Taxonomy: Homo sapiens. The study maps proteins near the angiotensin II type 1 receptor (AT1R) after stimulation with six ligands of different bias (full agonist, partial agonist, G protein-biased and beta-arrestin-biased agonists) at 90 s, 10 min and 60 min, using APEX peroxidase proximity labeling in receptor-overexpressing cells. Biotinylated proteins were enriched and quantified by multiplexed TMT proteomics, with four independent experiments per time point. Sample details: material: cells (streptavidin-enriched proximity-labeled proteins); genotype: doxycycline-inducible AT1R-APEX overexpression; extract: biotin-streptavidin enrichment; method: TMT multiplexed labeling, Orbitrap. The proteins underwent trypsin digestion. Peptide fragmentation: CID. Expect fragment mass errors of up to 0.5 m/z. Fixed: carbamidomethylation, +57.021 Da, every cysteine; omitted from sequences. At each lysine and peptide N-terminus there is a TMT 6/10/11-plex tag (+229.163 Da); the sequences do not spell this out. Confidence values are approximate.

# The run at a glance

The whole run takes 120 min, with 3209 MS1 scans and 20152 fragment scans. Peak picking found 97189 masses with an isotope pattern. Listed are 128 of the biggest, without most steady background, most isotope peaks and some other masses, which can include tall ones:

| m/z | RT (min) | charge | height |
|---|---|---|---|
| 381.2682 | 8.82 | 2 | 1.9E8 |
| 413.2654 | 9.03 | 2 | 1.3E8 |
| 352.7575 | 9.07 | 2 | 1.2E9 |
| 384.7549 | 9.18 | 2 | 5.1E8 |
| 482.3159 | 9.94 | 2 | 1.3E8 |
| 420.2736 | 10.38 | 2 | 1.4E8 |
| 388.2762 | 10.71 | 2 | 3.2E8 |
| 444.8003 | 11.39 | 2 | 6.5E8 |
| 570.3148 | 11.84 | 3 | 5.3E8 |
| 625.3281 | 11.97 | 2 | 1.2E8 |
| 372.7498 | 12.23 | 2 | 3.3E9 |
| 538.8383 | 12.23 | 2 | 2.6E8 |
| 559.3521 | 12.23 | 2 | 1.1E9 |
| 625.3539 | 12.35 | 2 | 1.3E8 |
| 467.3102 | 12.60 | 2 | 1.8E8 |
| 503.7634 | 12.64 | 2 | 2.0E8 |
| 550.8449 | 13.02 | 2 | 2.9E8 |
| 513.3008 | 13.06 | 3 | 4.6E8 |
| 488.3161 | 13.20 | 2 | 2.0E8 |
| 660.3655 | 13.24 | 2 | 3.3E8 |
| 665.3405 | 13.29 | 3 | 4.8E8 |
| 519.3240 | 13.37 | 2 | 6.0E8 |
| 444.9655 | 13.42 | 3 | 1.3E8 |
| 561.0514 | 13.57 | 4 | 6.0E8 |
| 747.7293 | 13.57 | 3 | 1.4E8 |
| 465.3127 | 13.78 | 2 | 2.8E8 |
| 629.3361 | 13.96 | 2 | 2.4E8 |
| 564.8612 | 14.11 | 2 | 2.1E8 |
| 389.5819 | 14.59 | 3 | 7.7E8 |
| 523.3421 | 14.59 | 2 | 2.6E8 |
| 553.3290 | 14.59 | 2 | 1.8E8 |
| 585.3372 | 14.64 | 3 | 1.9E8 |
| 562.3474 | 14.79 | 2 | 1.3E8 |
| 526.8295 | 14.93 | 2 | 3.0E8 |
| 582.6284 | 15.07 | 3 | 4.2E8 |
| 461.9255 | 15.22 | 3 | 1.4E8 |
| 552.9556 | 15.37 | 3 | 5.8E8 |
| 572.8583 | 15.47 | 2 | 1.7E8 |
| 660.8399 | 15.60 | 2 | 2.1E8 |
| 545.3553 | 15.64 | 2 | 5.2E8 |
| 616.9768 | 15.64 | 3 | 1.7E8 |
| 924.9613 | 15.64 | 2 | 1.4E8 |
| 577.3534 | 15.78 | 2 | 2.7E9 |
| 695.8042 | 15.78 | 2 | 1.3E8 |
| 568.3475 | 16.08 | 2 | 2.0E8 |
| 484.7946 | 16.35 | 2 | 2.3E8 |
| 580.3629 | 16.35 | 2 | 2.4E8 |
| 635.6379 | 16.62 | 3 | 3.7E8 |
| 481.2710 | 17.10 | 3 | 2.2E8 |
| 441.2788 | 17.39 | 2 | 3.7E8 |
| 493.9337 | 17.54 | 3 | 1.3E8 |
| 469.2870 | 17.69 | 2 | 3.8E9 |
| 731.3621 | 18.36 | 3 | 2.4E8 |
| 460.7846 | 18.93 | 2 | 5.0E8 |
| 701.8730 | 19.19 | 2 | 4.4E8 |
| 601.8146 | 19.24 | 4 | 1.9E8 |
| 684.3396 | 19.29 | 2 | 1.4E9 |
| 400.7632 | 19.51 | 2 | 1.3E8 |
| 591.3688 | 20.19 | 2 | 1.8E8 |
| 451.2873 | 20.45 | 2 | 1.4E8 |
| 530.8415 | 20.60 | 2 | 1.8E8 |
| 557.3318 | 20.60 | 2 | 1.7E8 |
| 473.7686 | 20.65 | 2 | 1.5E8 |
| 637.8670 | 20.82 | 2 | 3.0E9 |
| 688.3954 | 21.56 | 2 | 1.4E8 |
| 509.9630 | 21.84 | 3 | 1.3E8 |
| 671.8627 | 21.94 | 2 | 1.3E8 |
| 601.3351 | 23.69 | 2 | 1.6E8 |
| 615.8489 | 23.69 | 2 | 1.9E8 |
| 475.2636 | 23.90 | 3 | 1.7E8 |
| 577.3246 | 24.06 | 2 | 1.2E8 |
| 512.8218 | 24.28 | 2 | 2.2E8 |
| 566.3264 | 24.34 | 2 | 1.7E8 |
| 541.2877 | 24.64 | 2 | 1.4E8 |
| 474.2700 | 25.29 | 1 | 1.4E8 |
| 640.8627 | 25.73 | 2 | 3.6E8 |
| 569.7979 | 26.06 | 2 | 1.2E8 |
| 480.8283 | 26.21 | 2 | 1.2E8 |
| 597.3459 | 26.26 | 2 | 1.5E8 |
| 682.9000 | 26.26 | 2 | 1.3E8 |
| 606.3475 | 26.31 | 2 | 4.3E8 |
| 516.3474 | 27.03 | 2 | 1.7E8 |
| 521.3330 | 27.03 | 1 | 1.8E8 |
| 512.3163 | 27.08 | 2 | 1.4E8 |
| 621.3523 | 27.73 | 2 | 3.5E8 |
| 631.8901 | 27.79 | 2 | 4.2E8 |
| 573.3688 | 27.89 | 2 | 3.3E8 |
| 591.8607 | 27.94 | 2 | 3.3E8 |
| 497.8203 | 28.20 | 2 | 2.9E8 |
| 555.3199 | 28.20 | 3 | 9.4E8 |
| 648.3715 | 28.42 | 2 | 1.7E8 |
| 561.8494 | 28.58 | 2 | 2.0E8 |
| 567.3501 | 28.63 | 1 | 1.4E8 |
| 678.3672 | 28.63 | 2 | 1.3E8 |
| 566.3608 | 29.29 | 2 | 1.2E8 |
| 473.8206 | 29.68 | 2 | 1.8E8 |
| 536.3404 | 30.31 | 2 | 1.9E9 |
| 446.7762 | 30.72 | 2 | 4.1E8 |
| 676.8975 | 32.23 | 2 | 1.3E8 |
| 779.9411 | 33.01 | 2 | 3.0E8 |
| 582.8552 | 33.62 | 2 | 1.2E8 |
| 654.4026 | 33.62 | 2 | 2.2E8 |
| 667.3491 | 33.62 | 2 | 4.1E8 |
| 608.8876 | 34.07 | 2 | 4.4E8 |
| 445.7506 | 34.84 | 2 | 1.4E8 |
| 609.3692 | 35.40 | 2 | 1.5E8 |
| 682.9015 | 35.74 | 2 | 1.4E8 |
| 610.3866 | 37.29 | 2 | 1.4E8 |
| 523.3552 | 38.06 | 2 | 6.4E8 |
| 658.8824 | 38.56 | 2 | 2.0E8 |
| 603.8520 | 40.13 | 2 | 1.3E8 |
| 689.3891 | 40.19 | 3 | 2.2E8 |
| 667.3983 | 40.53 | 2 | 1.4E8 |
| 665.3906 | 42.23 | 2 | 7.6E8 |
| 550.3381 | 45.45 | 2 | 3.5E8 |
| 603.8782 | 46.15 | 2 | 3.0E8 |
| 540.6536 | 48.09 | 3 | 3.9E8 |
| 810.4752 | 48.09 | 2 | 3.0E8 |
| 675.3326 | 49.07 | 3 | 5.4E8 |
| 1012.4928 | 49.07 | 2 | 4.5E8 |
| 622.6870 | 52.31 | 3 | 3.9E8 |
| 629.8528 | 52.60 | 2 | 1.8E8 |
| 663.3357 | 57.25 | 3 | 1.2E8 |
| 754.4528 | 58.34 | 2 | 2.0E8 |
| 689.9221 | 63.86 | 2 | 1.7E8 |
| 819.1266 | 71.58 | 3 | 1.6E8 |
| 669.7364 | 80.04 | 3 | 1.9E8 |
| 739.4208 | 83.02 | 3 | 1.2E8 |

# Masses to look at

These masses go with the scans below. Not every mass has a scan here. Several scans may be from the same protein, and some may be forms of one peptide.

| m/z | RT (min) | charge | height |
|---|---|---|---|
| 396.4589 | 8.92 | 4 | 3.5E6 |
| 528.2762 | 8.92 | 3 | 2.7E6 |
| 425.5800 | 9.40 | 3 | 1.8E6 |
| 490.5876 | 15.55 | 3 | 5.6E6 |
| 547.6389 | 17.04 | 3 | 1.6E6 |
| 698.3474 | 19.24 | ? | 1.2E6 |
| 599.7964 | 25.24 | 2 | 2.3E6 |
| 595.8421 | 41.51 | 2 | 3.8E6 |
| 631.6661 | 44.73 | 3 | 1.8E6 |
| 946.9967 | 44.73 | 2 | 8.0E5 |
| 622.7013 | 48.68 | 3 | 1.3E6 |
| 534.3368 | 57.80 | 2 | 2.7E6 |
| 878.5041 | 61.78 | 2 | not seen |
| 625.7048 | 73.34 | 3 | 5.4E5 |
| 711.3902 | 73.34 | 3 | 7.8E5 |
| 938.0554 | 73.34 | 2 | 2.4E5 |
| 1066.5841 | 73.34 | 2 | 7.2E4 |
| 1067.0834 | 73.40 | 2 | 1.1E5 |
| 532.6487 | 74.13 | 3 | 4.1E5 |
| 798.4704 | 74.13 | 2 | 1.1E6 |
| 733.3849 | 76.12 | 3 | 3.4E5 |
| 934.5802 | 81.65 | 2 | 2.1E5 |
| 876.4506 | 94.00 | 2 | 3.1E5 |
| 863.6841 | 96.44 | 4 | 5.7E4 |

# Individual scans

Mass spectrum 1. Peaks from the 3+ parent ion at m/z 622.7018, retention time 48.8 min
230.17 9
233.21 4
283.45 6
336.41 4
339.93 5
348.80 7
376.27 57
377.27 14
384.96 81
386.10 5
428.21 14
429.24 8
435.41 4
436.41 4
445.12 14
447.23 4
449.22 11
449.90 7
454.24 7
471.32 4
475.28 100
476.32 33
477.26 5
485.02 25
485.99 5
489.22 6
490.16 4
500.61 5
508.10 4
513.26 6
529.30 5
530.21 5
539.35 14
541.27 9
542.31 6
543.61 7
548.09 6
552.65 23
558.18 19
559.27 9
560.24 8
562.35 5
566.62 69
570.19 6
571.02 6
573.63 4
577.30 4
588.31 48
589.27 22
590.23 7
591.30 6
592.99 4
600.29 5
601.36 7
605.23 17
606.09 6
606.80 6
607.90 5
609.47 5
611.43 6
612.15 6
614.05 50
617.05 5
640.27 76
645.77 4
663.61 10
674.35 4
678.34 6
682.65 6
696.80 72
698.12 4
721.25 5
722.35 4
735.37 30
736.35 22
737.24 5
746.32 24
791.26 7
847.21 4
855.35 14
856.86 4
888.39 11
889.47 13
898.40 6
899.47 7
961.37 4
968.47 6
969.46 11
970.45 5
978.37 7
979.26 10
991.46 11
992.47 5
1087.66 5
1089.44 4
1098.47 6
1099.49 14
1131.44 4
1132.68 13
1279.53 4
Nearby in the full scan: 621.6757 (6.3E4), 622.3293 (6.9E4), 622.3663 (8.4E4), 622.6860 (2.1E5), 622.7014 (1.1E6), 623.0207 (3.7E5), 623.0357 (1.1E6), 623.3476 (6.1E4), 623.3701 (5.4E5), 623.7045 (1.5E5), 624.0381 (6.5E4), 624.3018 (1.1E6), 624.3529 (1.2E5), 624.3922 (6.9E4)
What each peak is: 475.28 [y2], 384.96 [b5++], 640.27 [b9++], 696.80 [b10++], 566.62 [b8++], 376.27 [y1], 588.31 [y3], 476.32 [y2 M+1], 735.37 [y4], 485.02 [b7++ or y6++], 746.32 [b11++], 589.27 [y3 M+1], 377.27 [y1 M+1], 449.22 [b6++], 969.46 [y6], 541.27 [y7-NH3++ or y7-H2O++], 968.47 [b7], 1098.47 [y7], 898.40 [y5], 970.45 [y6 M+1], 1131.44 [b8]
First choice: RVPADEAYFIVK
Assignment confidence: 0.99
Source protein: FERM, ARHGEF and pleckstrin domain-containing protein 2 (FARP2, O94887)

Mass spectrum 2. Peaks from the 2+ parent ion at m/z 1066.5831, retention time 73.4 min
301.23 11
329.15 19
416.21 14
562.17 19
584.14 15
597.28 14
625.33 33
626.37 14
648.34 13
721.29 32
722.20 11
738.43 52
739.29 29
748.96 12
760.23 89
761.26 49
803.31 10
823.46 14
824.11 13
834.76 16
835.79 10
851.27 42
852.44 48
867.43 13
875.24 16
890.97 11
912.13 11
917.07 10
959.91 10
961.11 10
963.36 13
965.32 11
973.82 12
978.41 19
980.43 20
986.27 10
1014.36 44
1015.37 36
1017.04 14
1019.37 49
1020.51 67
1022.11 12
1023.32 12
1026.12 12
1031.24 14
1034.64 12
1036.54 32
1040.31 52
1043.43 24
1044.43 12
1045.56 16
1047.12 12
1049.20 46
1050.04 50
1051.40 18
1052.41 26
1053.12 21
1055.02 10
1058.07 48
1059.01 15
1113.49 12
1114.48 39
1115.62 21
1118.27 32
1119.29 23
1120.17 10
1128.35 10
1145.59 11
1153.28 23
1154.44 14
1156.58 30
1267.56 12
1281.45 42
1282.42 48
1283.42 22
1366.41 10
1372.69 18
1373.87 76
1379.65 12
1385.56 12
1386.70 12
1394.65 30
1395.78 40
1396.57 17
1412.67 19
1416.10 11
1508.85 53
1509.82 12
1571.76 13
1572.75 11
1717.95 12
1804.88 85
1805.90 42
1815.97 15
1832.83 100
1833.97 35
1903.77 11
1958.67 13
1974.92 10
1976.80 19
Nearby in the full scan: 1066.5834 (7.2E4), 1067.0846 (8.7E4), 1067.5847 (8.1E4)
What each peak is: 760.23 [y7], 738.43 [b5], 1019.37 [y10], 761.26 [y7 M+1], 1014.36 [b7], 1281.45 [y12], 851.27 [b6], 625.33 [b4], 1118.27 [y11], 721.29 [b5-NH3], 1394.65 [y13], 739.29 [b5 M+1], 1119.29 [y11 M+1], 1372.69 [b11], 875.24 [y8], 416.21 [y4], 823.46 [a6], 597.28 [a4], 626.37 [b4 M+1], 1113.49 [b8], 722.20 [b5-NH3 M+1], 301.23 [b1]
First choice: APNILLYVGSDSQEALGR
Assignment confidence: 0.99
Source protein: Biotin--protein ligase (HLCS, P50747)

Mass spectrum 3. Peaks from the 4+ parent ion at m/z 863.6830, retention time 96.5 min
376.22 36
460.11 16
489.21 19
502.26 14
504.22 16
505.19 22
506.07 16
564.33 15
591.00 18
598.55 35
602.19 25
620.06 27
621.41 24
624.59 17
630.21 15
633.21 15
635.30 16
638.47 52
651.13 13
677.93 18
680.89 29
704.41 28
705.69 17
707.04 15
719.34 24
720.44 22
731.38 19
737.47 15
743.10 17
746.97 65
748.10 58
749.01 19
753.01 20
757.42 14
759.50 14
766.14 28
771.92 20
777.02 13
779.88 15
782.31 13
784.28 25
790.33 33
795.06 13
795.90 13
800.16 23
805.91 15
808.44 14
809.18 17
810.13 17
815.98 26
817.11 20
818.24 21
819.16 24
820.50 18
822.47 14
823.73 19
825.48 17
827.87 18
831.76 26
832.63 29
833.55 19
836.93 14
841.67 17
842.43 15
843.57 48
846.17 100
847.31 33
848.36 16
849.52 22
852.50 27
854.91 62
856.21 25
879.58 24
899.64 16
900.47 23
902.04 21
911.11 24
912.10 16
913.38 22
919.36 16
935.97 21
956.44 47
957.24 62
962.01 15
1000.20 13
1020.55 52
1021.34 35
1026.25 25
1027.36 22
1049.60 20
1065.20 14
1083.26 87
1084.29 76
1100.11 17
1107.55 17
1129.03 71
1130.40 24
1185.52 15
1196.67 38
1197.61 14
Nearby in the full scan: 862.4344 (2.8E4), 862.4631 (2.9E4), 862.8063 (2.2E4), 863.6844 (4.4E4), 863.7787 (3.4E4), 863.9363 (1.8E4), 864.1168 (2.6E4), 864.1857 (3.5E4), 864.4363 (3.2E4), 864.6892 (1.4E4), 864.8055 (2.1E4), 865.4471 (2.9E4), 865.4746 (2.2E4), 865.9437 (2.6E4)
What each peak is: 1083.26 [y9], 1084.29 [y9 M+1], 1129.03 [b19++], 1020.55 [b17++], 843.57 [b14++], 956.44 [b16++], 1196.67 [y10], 790.33 [b5], 1026.25 [y8], 911.11 [y7], 504.22 [y4], 912.10 [y7 M+1], 633.21 [y5], 1197.61 [y10 M+1]
First choice: LTCADTTAALLTSHLLQSEIGDYDETLDR
Assignment confidence: 0.99
Source protein: FERM, ARHGEF and pleckstrin domain-containing protein 2 (FARP2, O94887)

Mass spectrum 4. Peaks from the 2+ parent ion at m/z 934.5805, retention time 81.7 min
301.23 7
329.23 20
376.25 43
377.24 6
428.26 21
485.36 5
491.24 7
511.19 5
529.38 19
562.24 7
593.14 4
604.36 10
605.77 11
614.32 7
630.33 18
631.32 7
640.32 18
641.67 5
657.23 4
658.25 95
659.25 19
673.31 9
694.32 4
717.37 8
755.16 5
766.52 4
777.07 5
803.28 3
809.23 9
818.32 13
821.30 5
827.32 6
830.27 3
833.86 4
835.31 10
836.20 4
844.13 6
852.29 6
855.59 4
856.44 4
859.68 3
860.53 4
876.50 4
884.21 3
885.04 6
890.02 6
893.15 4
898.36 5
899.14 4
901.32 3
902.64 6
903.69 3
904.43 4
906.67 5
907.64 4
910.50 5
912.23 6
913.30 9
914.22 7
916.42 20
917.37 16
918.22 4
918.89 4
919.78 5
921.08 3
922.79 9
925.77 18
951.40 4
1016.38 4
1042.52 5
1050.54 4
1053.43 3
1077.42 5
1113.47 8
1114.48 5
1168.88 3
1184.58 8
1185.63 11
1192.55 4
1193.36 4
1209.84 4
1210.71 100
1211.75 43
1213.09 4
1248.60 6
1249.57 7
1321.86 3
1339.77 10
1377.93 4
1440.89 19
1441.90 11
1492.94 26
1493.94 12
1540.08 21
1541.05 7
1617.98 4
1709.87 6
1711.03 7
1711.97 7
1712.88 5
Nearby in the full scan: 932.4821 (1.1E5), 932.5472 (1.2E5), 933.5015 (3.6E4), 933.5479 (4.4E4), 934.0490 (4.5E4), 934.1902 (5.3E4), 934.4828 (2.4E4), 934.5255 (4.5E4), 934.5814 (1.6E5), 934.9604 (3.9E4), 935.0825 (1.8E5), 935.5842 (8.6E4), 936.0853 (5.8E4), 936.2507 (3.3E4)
What each peak is: 1210.71 [y9], 658.25 [b4], 376.25 [y1], 1211.75 [y9 M+1], 1492.94 [b12], 428.26 [b2], 1540.08 [y12], 329.23 [b1], 1440.89 [y11], 529.38 [b3], 659.25 [b4 M+1], 925.77 [precursor-H2O++], 630.33 [a4], 640.32 [b4-H2O], 818.32 [y5], 1493.94 [b12 M+1], 605.77 [y9++], 1441.90 [y11 M+1], 1339.77 [y10], 604.36 [y3], 717.37 [y4], 301.23 [a1], 491.24 [y2], 1541.05 [y12 M+1], 377.24 [y1 M+1], 511.19 [b3-H2O], 951.40 [b7], 1050.54 [b8], 1377.93 [b11], 1321.86 [y10-H2O]
First choice: VVTEPPVVTLLDK
Assignment confidence: 0.99
Source protein: Volume-regulated anion channel subunit LRRC8E (LRRC8E, Q6NSJ5)

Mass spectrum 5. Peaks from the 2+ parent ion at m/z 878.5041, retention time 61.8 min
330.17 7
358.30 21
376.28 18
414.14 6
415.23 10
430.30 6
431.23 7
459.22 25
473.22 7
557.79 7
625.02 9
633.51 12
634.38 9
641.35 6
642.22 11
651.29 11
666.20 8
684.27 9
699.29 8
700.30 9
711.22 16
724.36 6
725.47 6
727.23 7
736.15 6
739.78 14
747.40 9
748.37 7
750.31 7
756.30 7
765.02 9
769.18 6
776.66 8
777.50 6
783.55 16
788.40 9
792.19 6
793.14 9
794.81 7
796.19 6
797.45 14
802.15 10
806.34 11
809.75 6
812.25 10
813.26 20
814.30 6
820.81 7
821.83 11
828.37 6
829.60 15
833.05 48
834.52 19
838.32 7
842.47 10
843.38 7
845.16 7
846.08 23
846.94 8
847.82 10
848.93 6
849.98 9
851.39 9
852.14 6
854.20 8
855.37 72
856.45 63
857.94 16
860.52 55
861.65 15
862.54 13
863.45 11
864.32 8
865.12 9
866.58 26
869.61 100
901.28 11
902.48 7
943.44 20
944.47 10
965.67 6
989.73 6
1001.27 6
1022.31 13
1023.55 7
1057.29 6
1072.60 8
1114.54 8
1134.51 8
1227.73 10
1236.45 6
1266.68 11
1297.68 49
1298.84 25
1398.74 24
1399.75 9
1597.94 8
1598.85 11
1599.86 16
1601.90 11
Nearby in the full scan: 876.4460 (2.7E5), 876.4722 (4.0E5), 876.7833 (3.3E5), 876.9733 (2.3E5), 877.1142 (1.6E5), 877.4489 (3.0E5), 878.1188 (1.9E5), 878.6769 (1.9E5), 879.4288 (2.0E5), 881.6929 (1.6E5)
What each peak is: 869.61 [precursor-H2O++], 1297.68 [y12], 1298.84 [y12 M+1], 459.22 [b2], 1398.74 [y13], 358.30 [b1], 813.26 [b5], 943.44 [y9], 1227.73 [b9], 944.47 [b6], 684.27 [b4], 1399.75 [y13 M+1], 1072.60 [y10], 1114.54 [b8], 666.20 [b4-H2O], 431.23 [a2], 330.17 [a1], 814.30 [b5 M+1], 430.30 [y4]
First choice: QTPQEMGLIVIAAR
Assignment confidence: 0.99
Source protein: Biotin--protein ligase (HLCS, P50747)

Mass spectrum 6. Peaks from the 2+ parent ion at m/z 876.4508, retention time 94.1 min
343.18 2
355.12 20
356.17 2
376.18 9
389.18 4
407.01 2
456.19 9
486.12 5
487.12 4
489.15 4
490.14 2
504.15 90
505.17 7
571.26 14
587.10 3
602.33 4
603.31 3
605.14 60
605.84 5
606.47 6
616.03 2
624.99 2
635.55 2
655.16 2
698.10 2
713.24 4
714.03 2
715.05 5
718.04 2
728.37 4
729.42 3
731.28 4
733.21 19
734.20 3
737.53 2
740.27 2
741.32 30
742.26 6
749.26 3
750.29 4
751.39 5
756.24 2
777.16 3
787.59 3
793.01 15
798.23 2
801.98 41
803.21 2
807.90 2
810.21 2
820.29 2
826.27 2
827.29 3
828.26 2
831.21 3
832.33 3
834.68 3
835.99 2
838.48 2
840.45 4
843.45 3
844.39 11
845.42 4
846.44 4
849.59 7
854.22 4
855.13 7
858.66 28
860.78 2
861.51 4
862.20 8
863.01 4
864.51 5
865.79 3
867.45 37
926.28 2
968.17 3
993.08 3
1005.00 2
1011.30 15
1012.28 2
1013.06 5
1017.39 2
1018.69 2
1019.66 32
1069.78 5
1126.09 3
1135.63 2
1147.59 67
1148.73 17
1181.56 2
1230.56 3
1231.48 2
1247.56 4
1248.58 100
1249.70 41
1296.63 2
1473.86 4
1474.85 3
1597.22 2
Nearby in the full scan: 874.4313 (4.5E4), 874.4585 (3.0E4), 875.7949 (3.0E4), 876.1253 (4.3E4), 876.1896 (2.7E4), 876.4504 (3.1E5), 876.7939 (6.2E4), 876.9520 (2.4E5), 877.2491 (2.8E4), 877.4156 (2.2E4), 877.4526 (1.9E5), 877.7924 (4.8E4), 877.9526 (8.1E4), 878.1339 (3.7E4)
What each peak is: 1248.58 [b9], 504.15 [y4], 1147.59 [b8], 605.14 [y5], 1249.70 [b9 M+1], 867.45 [precursor-H2O++], 1019.66 [b7], 741.32 [b5], 733.21 [y6], 1148.73 [b8 M+1], 1011.30 [y8], 571.26 [b3], 844.39 [a6], 456.19 [b2], 862.20 [y7-H2O], 505.17 [y4 M+1], 742.26 [b5 M+1], 486.12 [y4-H2O], 863.01 [y7-H2O M+1], 587.10 [y5-H2O], 1230.56 [b9-H2O], 734.20 [y6 M+1], 1181.56 [y10], 1012.28 [y8 M+1], 407.01 [y3], 343.18 [b1]
First choice: LLDGLMFQTPQEM
Assignment confidence: 0.99
Source protein: Biotin--protein ligase (HLCS, P50747)

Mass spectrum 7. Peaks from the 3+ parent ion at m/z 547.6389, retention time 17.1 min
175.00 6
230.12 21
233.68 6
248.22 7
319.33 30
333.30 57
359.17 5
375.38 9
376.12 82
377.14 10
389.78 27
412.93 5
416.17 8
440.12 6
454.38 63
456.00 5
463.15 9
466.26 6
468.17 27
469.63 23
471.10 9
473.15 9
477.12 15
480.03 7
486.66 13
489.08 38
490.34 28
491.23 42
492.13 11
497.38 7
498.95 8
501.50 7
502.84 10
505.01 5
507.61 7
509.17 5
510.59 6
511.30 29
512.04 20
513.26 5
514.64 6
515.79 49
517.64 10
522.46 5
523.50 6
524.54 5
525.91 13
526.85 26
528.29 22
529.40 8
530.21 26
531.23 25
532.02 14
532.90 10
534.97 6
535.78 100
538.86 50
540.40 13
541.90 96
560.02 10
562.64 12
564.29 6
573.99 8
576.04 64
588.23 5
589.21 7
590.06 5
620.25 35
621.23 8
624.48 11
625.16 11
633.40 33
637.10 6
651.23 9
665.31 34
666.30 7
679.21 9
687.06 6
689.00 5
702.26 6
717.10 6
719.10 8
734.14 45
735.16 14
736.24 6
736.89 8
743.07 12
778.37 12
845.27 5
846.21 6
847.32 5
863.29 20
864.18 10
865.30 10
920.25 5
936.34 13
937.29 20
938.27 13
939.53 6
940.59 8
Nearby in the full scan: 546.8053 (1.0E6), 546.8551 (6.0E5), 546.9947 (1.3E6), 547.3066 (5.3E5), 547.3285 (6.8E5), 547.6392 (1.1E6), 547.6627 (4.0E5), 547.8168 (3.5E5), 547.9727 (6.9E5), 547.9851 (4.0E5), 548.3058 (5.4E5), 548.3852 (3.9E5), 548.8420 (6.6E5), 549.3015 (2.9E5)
What each peak is: 541.90 [precursor-H2O+++], 376.12 [y1], 576.04 [b8++], 454.38 [b6++], 333.30 [b4++], 734.14 [y4], 491.23 [y2], 489.08 [y6++], 620.25 [y3], 665.31 [b4], 633.40 [b9++], 511.30 [b7++ or b3-NH3], 389.78 [b5++], 528.29 [b3], 863.29 [y5], 735.16 [y4 M+1], 778.37 [b5], 492.13 [y2 M+1], 377.14 [y1 M+1], 864.18 [y5 M+1], 621.23 [y3 M+1], 529.40 [b3 M+1], 666.30 [b4 M+1], 359.17 [y1-NH3]
First choice: LQGHLENEDK
Assignment confidence: 0.99
Source protein: Biotin--protein ligase (HLCS, P50747)

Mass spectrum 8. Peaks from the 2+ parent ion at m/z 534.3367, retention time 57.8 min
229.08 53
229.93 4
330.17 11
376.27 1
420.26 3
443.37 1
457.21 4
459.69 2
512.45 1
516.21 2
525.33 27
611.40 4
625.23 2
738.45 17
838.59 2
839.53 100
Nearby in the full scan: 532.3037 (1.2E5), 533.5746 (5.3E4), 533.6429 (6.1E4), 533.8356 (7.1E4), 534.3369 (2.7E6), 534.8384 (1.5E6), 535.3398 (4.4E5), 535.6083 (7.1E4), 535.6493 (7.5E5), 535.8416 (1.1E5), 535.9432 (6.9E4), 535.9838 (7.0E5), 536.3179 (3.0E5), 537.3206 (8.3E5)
What each peak is: 839.53 [b6], 229.08 [y2], 525.33 [precursor-H2O++], 738.45 [b5], 330.17 [y3 or a1], 611.40 [y6], 457.21 [b2], 625.23 [b4]
First choice: QVPALTPL
Assignment confidence: 0.99
Source protein: Biotin--protein ligase (HLCS, P50747)

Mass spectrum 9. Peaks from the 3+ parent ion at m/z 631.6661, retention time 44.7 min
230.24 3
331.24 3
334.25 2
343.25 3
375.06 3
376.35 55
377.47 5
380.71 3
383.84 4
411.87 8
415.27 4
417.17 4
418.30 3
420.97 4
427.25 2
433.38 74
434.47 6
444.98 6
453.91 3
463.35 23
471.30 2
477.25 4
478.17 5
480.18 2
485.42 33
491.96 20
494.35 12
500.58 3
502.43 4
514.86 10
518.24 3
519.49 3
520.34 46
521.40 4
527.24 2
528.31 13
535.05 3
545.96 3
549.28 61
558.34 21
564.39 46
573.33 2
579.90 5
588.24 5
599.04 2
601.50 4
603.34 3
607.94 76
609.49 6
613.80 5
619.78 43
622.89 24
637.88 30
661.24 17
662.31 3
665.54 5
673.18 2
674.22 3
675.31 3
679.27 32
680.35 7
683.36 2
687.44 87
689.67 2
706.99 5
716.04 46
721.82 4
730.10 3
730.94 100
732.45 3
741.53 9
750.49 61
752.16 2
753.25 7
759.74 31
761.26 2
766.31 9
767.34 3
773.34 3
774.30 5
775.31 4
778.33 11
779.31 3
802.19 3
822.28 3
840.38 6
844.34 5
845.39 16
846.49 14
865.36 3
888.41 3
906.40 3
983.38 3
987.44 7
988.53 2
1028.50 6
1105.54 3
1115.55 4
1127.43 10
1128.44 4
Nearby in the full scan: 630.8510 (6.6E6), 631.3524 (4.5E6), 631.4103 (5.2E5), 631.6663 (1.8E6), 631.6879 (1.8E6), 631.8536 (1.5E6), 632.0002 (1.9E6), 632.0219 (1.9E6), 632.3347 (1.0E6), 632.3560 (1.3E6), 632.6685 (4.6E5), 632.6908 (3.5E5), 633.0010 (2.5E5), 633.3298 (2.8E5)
What each peak is: 730.94 [b11++], 687.44 [b10++], 433.38 [y2 or y6++], 750.49 [b5], 376.35 [y1], 564.39 [b8++], 520.34 [y3], 485.42 [b3-H2O], 759.74 [b12++], 637.88 [b9++], 514.86 [y7++ or b7++], 1127.43 [b8], 766.31 [y5], 377.47 [y1 M+1], 521.40 [y3 M+1], 1128.44 [b8 M+1], 767.34 [y5 M+1]
First choice: VSSSCDYVFVSGK
Assignment confidence: 0.99
Source protein: Transmembrane protein 132E (TMEM132E, Q6IEE7)

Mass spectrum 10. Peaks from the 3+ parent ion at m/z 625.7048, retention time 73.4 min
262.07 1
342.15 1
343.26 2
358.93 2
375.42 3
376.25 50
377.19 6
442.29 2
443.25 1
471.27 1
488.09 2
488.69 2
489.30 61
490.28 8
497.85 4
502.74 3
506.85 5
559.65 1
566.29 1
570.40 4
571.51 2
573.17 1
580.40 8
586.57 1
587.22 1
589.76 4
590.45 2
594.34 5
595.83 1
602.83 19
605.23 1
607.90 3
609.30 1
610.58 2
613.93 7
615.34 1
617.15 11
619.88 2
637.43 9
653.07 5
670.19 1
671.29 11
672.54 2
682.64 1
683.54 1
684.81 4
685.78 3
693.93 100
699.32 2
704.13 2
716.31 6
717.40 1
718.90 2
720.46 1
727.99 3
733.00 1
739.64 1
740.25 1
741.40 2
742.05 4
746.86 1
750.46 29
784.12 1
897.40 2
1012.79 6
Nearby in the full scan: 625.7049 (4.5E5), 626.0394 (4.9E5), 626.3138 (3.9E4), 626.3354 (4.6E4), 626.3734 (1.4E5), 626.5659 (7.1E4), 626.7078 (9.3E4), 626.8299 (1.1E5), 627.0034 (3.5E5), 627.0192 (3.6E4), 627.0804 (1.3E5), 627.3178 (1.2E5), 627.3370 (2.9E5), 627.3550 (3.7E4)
What each peak is: 693.93 [b10++], 489.30 [y2], 376.25 [y1], 750.46 [b11++ or b5-H2O], 602.83 [y8++], 671.29 [b4], 637.43 [b9++], 490.28 [y2 M+1], 580.40 [b8++], 377.19 [y1 M+1], 716.31 [y4], 506.85 [b7++], 497.85 [b7-H2O++], 684.81 [b10-H2O++], 570.40 [b3], 741.40 [b11-H2O++], 571.51 [b3 M+1], 717.40 [y4 M+1]
First choice: IVQTPEDFNLLK
Assignment confidence: 0.99
Source protein: Biotin--protein ligase (HLCS, P50747)

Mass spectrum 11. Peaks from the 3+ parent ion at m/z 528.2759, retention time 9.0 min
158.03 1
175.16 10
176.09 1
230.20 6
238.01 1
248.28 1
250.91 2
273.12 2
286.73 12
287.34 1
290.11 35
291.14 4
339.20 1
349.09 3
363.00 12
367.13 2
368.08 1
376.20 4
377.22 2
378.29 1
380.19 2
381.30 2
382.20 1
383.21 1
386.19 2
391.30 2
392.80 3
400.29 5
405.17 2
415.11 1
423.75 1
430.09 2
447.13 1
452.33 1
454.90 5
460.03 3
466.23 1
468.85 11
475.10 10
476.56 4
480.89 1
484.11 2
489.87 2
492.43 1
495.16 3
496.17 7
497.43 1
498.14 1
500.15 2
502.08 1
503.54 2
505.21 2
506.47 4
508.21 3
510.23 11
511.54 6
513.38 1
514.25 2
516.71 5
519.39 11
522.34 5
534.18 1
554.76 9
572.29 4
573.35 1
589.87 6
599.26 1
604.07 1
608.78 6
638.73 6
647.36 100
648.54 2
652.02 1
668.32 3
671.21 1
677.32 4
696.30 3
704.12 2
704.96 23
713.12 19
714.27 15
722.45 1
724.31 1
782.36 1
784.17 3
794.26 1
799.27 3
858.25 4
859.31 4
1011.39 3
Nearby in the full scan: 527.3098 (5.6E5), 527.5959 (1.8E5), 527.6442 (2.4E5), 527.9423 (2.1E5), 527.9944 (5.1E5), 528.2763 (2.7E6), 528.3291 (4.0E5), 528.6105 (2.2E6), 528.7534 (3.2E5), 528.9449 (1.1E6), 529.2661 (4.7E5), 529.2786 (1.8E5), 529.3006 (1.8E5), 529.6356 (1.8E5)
What each peak is: 647.36 [y5 or b9++], 290.11 [y2], 704.96 [b10++], 286.73 [b3++], 468.85 [b6++], 175.16 [y1], 554.76 [y9-H2O++], 589.87 [b8++], 572.29 [b3], 506.47 [y8++], 392.80 [y6++], 1011.39 [y8], 273.12 [y2-NH3], 573.35 [b3 M+1]
First choice: RADVQHLEDDR
Assignment confidence: 0.99
Source protein: Centrosomal protein of 55 kDa (CEP55, Q53EZ4)

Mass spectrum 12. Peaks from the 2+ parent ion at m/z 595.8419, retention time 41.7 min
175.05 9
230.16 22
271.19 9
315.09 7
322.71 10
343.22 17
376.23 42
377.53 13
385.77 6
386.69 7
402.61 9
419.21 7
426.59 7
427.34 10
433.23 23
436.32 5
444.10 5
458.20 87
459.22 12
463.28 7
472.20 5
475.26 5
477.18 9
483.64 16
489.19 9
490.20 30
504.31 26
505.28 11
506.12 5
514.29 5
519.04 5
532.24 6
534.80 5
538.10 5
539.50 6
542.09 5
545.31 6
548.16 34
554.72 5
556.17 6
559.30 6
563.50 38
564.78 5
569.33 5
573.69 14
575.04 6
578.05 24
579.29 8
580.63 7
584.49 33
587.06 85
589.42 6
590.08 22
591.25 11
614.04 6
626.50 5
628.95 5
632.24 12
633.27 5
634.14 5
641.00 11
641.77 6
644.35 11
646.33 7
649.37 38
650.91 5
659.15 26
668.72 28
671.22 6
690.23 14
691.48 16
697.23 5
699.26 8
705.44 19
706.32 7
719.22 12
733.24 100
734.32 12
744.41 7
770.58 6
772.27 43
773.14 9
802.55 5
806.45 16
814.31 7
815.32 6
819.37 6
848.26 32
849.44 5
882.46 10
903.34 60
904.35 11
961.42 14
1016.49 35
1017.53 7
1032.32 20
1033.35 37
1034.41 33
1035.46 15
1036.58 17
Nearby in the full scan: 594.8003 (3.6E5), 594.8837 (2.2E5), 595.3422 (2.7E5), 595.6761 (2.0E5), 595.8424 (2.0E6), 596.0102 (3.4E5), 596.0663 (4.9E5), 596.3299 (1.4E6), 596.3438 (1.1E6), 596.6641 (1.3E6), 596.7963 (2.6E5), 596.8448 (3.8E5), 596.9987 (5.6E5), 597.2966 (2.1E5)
What each peak is: 733.24 [y6], 458.20 [b2], 587.06 [precursor-H2O++], 903.34 [b6], 772.27 [b5], 1016.49 [b7], 848.26 [y7], 659.15 [b4], 343.22 [b1], 734.32 [y6 M+1], 459.22 [b2 M+1], 904.35 [b6 M+1], 175.05 [y1], 773.14 [b5 M+1], 646.33 [y5], 315.09 [a1], 1017.53 [b7 M+1], 419.21 [y3], 545.31 [b3], 532.24 [y4], 849.44 [y7 M+1]
First choice: LDSNLMIR
Assignment confidence: 0.99
Source protein: Transmembrane protein 132E (TMEM132E, Q6IEE7)

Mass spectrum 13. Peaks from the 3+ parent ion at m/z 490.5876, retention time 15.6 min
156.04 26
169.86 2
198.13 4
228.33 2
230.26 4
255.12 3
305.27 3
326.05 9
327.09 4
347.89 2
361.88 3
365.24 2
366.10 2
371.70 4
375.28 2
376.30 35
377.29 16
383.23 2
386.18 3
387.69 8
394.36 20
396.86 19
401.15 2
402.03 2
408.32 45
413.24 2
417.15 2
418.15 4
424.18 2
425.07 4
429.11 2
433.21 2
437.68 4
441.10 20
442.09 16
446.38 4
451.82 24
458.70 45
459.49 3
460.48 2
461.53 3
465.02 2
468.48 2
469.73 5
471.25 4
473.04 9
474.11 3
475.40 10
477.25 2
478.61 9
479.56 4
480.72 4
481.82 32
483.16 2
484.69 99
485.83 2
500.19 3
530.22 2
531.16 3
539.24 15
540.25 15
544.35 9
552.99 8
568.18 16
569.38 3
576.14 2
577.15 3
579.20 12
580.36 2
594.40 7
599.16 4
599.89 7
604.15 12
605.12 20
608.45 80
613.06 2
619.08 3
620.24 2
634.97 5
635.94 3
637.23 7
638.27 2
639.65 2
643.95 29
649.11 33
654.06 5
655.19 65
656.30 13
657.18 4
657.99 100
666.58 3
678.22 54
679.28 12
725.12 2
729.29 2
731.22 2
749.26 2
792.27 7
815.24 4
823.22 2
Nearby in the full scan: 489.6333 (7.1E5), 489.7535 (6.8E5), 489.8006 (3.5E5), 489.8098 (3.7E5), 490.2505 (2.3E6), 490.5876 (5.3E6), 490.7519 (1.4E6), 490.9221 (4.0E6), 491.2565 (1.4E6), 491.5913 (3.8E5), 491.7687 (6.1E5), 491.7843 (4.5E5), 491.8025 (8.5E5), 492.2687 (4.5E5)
What each peak is: 657.99 [b9++], 484.69 [precursor-H2O+++], 608.45 [b8++], 655.19 [y6], 678.22 [b3], 408.32 [b4++], 156.04 [y1], 451.82 [b5++], 396.86 [y7++], 568.18 [y5], 539.24 [y9++], 656.30 [y6 M+1], 579.20 [b2], 679.28 [b3 M+1], 544.35 [b7++], 387.69 [y7-H2O++], 792.27 [y7], 255.12 [y2], 569.38 [y5 M+1], 580.36 [b2 M+1]
First choice: YWVHSGQQVH
Assignment confidence: 0.99
Source protein: Biotin--protein ligase (HLCS, P50747)

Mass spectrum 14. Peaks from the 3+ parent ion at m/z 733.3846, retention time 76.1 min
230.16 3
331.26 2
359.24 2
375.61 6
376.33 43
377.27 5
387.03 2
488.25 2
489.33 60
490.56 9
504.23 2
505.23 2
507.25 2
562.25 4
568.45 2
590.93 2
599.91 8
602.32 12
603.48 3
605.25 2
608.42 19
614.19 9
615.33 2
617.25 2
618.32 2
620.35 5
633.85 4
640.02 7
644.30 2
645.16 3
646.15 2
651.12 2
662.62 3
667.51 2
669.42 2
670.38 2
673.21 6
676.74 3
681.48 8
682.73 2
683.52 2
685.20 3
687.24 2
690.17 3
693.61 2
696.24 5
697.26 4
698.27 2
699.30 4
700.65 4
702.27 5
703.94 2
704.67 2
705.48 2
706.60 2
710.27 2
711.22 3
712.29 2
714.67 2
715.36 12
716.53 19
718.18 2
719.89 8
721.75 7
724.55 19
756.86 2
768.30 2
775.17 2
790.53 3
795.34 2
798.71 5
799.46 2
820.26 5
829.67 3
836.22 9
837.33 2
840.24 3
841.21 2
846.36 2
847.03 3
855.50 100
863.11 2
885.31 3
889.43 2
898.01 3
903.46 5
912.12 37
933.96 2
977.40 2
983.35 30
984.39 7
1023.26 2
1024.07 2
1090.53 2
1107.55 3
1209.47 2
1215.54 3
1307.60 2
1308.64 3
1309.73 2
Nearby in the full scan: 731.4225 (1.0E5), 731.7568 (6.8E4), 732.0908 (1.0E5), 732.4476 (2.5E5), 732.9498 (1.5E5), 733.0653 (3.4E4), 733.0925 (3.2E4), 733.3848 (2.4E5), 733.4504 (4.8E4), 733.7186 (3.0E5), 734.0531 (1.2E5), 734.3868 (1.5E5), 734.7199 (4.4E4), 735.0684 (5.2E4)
What each peak is: 855.50 [b12++], 489.33 [y2], 376.33 [y1], 912.12 [b13++], 983.35 [b6], 716.53 [y4], 608.42 [y8++], 602.32 [y3], 836.22 [b5], 681.48 [y9++], 984.39 [b6 M+1], 673.21 [b4], 377.27 [y1 M+1], 685.20 [b9++], 603.48 [y3 M+1], 829.67 [y5], 1215.54 [y8], 837.33 [b5 M+1], 605.25 [b8++]
First choice: CGPEYFPECLNLIK
Assignment confidence: 0.99
Source protein: Elongator complex protein 1 (ELP1, O95163)

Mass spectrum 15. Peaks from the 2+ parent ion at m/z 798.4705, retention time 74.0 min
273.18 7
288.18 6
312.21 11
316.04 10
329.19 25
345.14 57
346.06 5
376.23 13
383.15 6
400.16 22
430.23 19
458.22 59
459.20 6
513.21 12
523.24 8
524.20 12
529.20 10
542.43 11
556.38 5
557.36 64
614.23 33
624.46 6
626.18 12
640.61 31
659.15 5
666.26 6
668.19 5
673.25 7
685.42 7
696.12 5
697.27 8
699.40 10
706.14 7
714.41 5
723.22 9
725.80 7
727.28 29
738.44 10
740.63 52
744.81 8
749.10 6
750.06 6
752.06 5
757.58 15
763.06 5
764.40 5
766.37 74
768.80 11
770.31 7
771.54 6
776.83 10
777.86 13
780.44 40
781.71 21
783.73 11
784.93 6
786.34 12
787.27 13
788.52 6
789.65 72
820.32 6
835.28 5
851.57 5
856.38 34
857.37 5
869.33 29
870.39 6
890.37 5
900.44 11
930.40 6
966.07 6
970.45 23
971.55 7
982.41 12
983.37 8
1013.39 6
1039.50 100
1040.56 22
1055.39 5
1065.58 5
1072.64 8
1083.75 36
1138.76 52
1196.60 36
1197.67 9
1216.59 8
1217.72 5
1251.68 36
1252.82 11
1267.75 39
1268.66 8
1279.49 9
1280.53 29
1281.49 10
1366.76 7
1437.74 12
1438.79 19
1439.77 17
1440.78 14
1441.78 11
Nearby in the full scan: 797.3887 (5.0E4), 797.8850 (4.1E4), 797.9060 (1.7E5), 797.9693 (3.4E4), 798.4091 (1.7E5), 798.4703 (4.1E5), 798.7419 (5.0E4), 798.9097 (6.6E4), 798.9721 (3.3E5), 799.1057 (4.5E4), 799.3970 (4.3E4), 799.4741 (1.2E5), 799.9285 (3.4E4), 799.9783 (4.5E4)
What each peak is: 1039.50 [y10], 789.65 [precursor-H2O++], 557.36 [b3], 458.22 [b2], 345.14 [b1], 740.63 [y7], 1138.76 [y11], 1267.75 [b10], 1251.68 [y12], 1083.75 [b8], 1196.60 [b9], 856.38 [b6], 614.23 [b4], 727.28 [b5], 869.33 [y8], 329.19 [y3], 970.45 [b7], 1040.56 [y10 M+1], 400.16 [y4], 430.23 [a2], 982.41 [y9], 513.21 [y5], 626.18 [y6 or y12++], 1252.82 [y12 M+1], 699.40 [a5], 529.20 [a3], 1197.67 [b9 M+1], 1268.66 [b10 M+1], 983.37 [y9 M+1], 971.55 [b7 M+1], 459.20 [b2 M+1], 870.39 [y8 M+1], 383.15 [y4-NH3], 857.37 [b6 M+1], 1065.58 [b8-H2O]
First choice: DLVGIENLIAPGR
Assignment confidence: 0.99
Source protein: FERM, ARHGEF and pleckstrin domain-containing protein 2 (FARP2, O94887)

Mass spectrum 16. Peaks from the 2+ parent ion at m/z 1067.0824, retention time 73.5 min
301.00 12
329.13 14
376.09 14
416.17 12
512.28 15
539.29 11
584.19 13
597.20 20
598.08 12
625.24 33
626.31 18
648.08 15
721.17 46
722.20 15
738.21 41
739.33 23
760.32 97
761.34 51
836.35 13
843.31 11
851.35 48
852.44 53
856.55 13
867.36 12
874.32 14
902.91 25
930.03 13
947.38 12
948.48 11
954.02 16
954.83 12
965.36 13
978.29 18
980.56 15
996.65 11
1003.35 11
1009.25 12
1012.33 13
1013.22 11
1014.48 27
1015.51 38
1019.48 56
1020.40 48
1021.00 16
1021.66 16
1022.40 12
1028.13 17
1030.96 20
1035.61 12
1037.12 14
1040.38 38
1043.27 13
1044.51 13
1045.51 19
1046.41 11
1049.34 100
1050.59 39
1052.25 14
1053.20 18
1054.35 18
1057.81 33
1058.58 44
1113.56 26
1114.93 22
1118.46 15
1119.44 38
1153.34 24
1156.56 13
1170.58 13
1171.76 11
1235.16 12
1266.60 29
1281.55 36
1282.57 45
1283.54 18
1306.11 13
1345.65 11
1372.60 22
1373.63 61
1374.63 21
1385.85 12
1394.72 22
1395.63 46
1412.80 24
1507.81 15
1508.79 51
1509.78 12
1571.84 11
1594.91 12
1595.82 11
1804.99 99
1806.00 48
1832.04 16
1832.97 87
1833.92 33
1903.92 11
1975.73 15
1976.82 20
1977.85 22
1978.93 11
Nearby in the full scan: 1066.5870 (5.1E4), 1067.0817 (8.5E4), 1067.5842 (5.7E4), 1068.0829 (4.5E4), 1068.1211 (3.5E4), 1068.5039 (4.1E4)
What each peak is: 760.32 [y7], 1019.48 [y10], 761.34 [y7 M+1], 851.35 [b6], 738.21 [b5], 1281.55 [y12], 625.24 [b4], 1057.81 [precursor-H2O++], 1014.48 [b7], 1113.56 [b8], 739.33 [b5 M+1], 1394.72 [y13], 1372.60 [b11], 597.20 [a4], 626.31 [b4 M+1], 1832.04 [y17], 512.28 [b3], 1118.46 [y11], 1507.81 [y14], 1170.58 [b9], 416.17 [y4], 301.00 [b1], 996.65 [b7-H2O], 1171.76 [b9 M+1]
First choice: APNILLYVGSDSQEALGR isolated at M+1
Assignment confidence: 0.85
Could also be: APNILLYVGSDSQ(+0.98)EALGR - 0.10
Either deamidation, or the instrument picked a heavier isotope.
Source protein: Biotin--protein ligase (HLCS, P50747)

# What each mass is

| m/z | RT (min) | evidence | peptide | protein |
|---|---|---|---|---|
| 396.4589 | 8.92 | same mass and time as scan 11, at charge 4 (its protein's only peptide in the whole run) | RADVQHLEDDR | CEP55 (rests on one peptide) |
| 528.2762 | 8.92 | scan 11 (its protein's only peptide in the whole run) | RADVQHLEDDR | CEP55 (rests on one peptide) |
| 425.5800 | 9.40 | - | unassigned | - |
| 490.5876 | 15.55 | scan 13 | YWVHSGQQVH | HLCS |
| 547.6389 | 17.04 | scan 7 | LQGHLENEDK | HLCS |
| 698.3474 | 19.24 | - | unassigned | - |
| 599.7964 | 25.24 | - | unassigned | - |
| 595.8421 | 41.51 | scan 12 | LDSNLMIR | TMEM132E |
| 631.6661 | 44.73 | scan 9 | VSSSCDYVFVSGK | TMEM132E |
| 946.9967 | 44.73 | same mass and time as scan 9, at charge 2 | VSSSCDYVFVSGK | TMEM132E |
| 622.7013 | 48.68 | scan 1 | RVPADEAYFIVK | FARP2 |
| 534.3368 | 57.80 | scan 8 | QVPALTPL | HLCS |
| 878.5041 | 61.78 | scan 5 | QTPQEMGLIVIAAR | HLCS |
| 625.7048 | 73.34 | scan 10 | IVQTPEDFNLLK | HLCS |
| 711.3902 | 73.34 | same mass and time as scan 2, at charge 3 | APNILLYVGSDSQEALGR | HLCS |
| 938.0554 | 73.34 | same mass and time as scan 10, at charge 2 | IVQTPEDFNLLK | HLCS |
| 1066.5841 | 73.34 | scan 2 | APNILLYVGSDSQEALGR | HLCS |
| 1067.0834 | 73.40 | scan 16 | APNILLYVGSDSQEALGR isolated at M+1 | HLCS |
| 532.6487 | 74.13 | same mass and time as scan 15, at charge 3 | DLVGIENLIAPGR | FARP2 |
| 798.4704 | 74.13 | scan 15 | DLVGIENLIAPGR | FARP2 |
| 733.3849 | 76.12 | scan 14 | CGPEYFPECLNLIK | ELP1 |
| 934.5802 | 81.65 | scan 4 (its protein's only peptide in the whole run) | VVTEPPVVTLLDK | LRRC8E (rests on one peptide) |
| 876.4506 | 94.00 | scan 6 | LLDGLMFQTPQEM | HLCS |
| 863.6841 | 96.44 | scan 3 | LTCADTTAALLTSHLLQSEIGDYDETLDR | FARP2 |

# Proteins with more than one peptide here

- Scans 1, 3 and 15: 3 peptides of FERM, ARHGEF and pleckstrin domain-containing protein 2 (FARP2, O94887). These scans cover residues 153-181, 530-541 and 742-754 of its 1054 residues.
- Scans 2, 5, 6, 7, 8, 10, 13 and 16: 7 peptides of Biotin--protein ligase (HLCS, P50747). These scans cover residues 161-178, 303-312, 343-354, 379-386, 481-501 and 666-675 of its 726 residues.
- Scans 9 and 12: 2 peptides of Transmembrane protein 132E (TMEM132E, Q6IEE7). These scans cover residues 290-297 and 495-507 of its 1074 residues.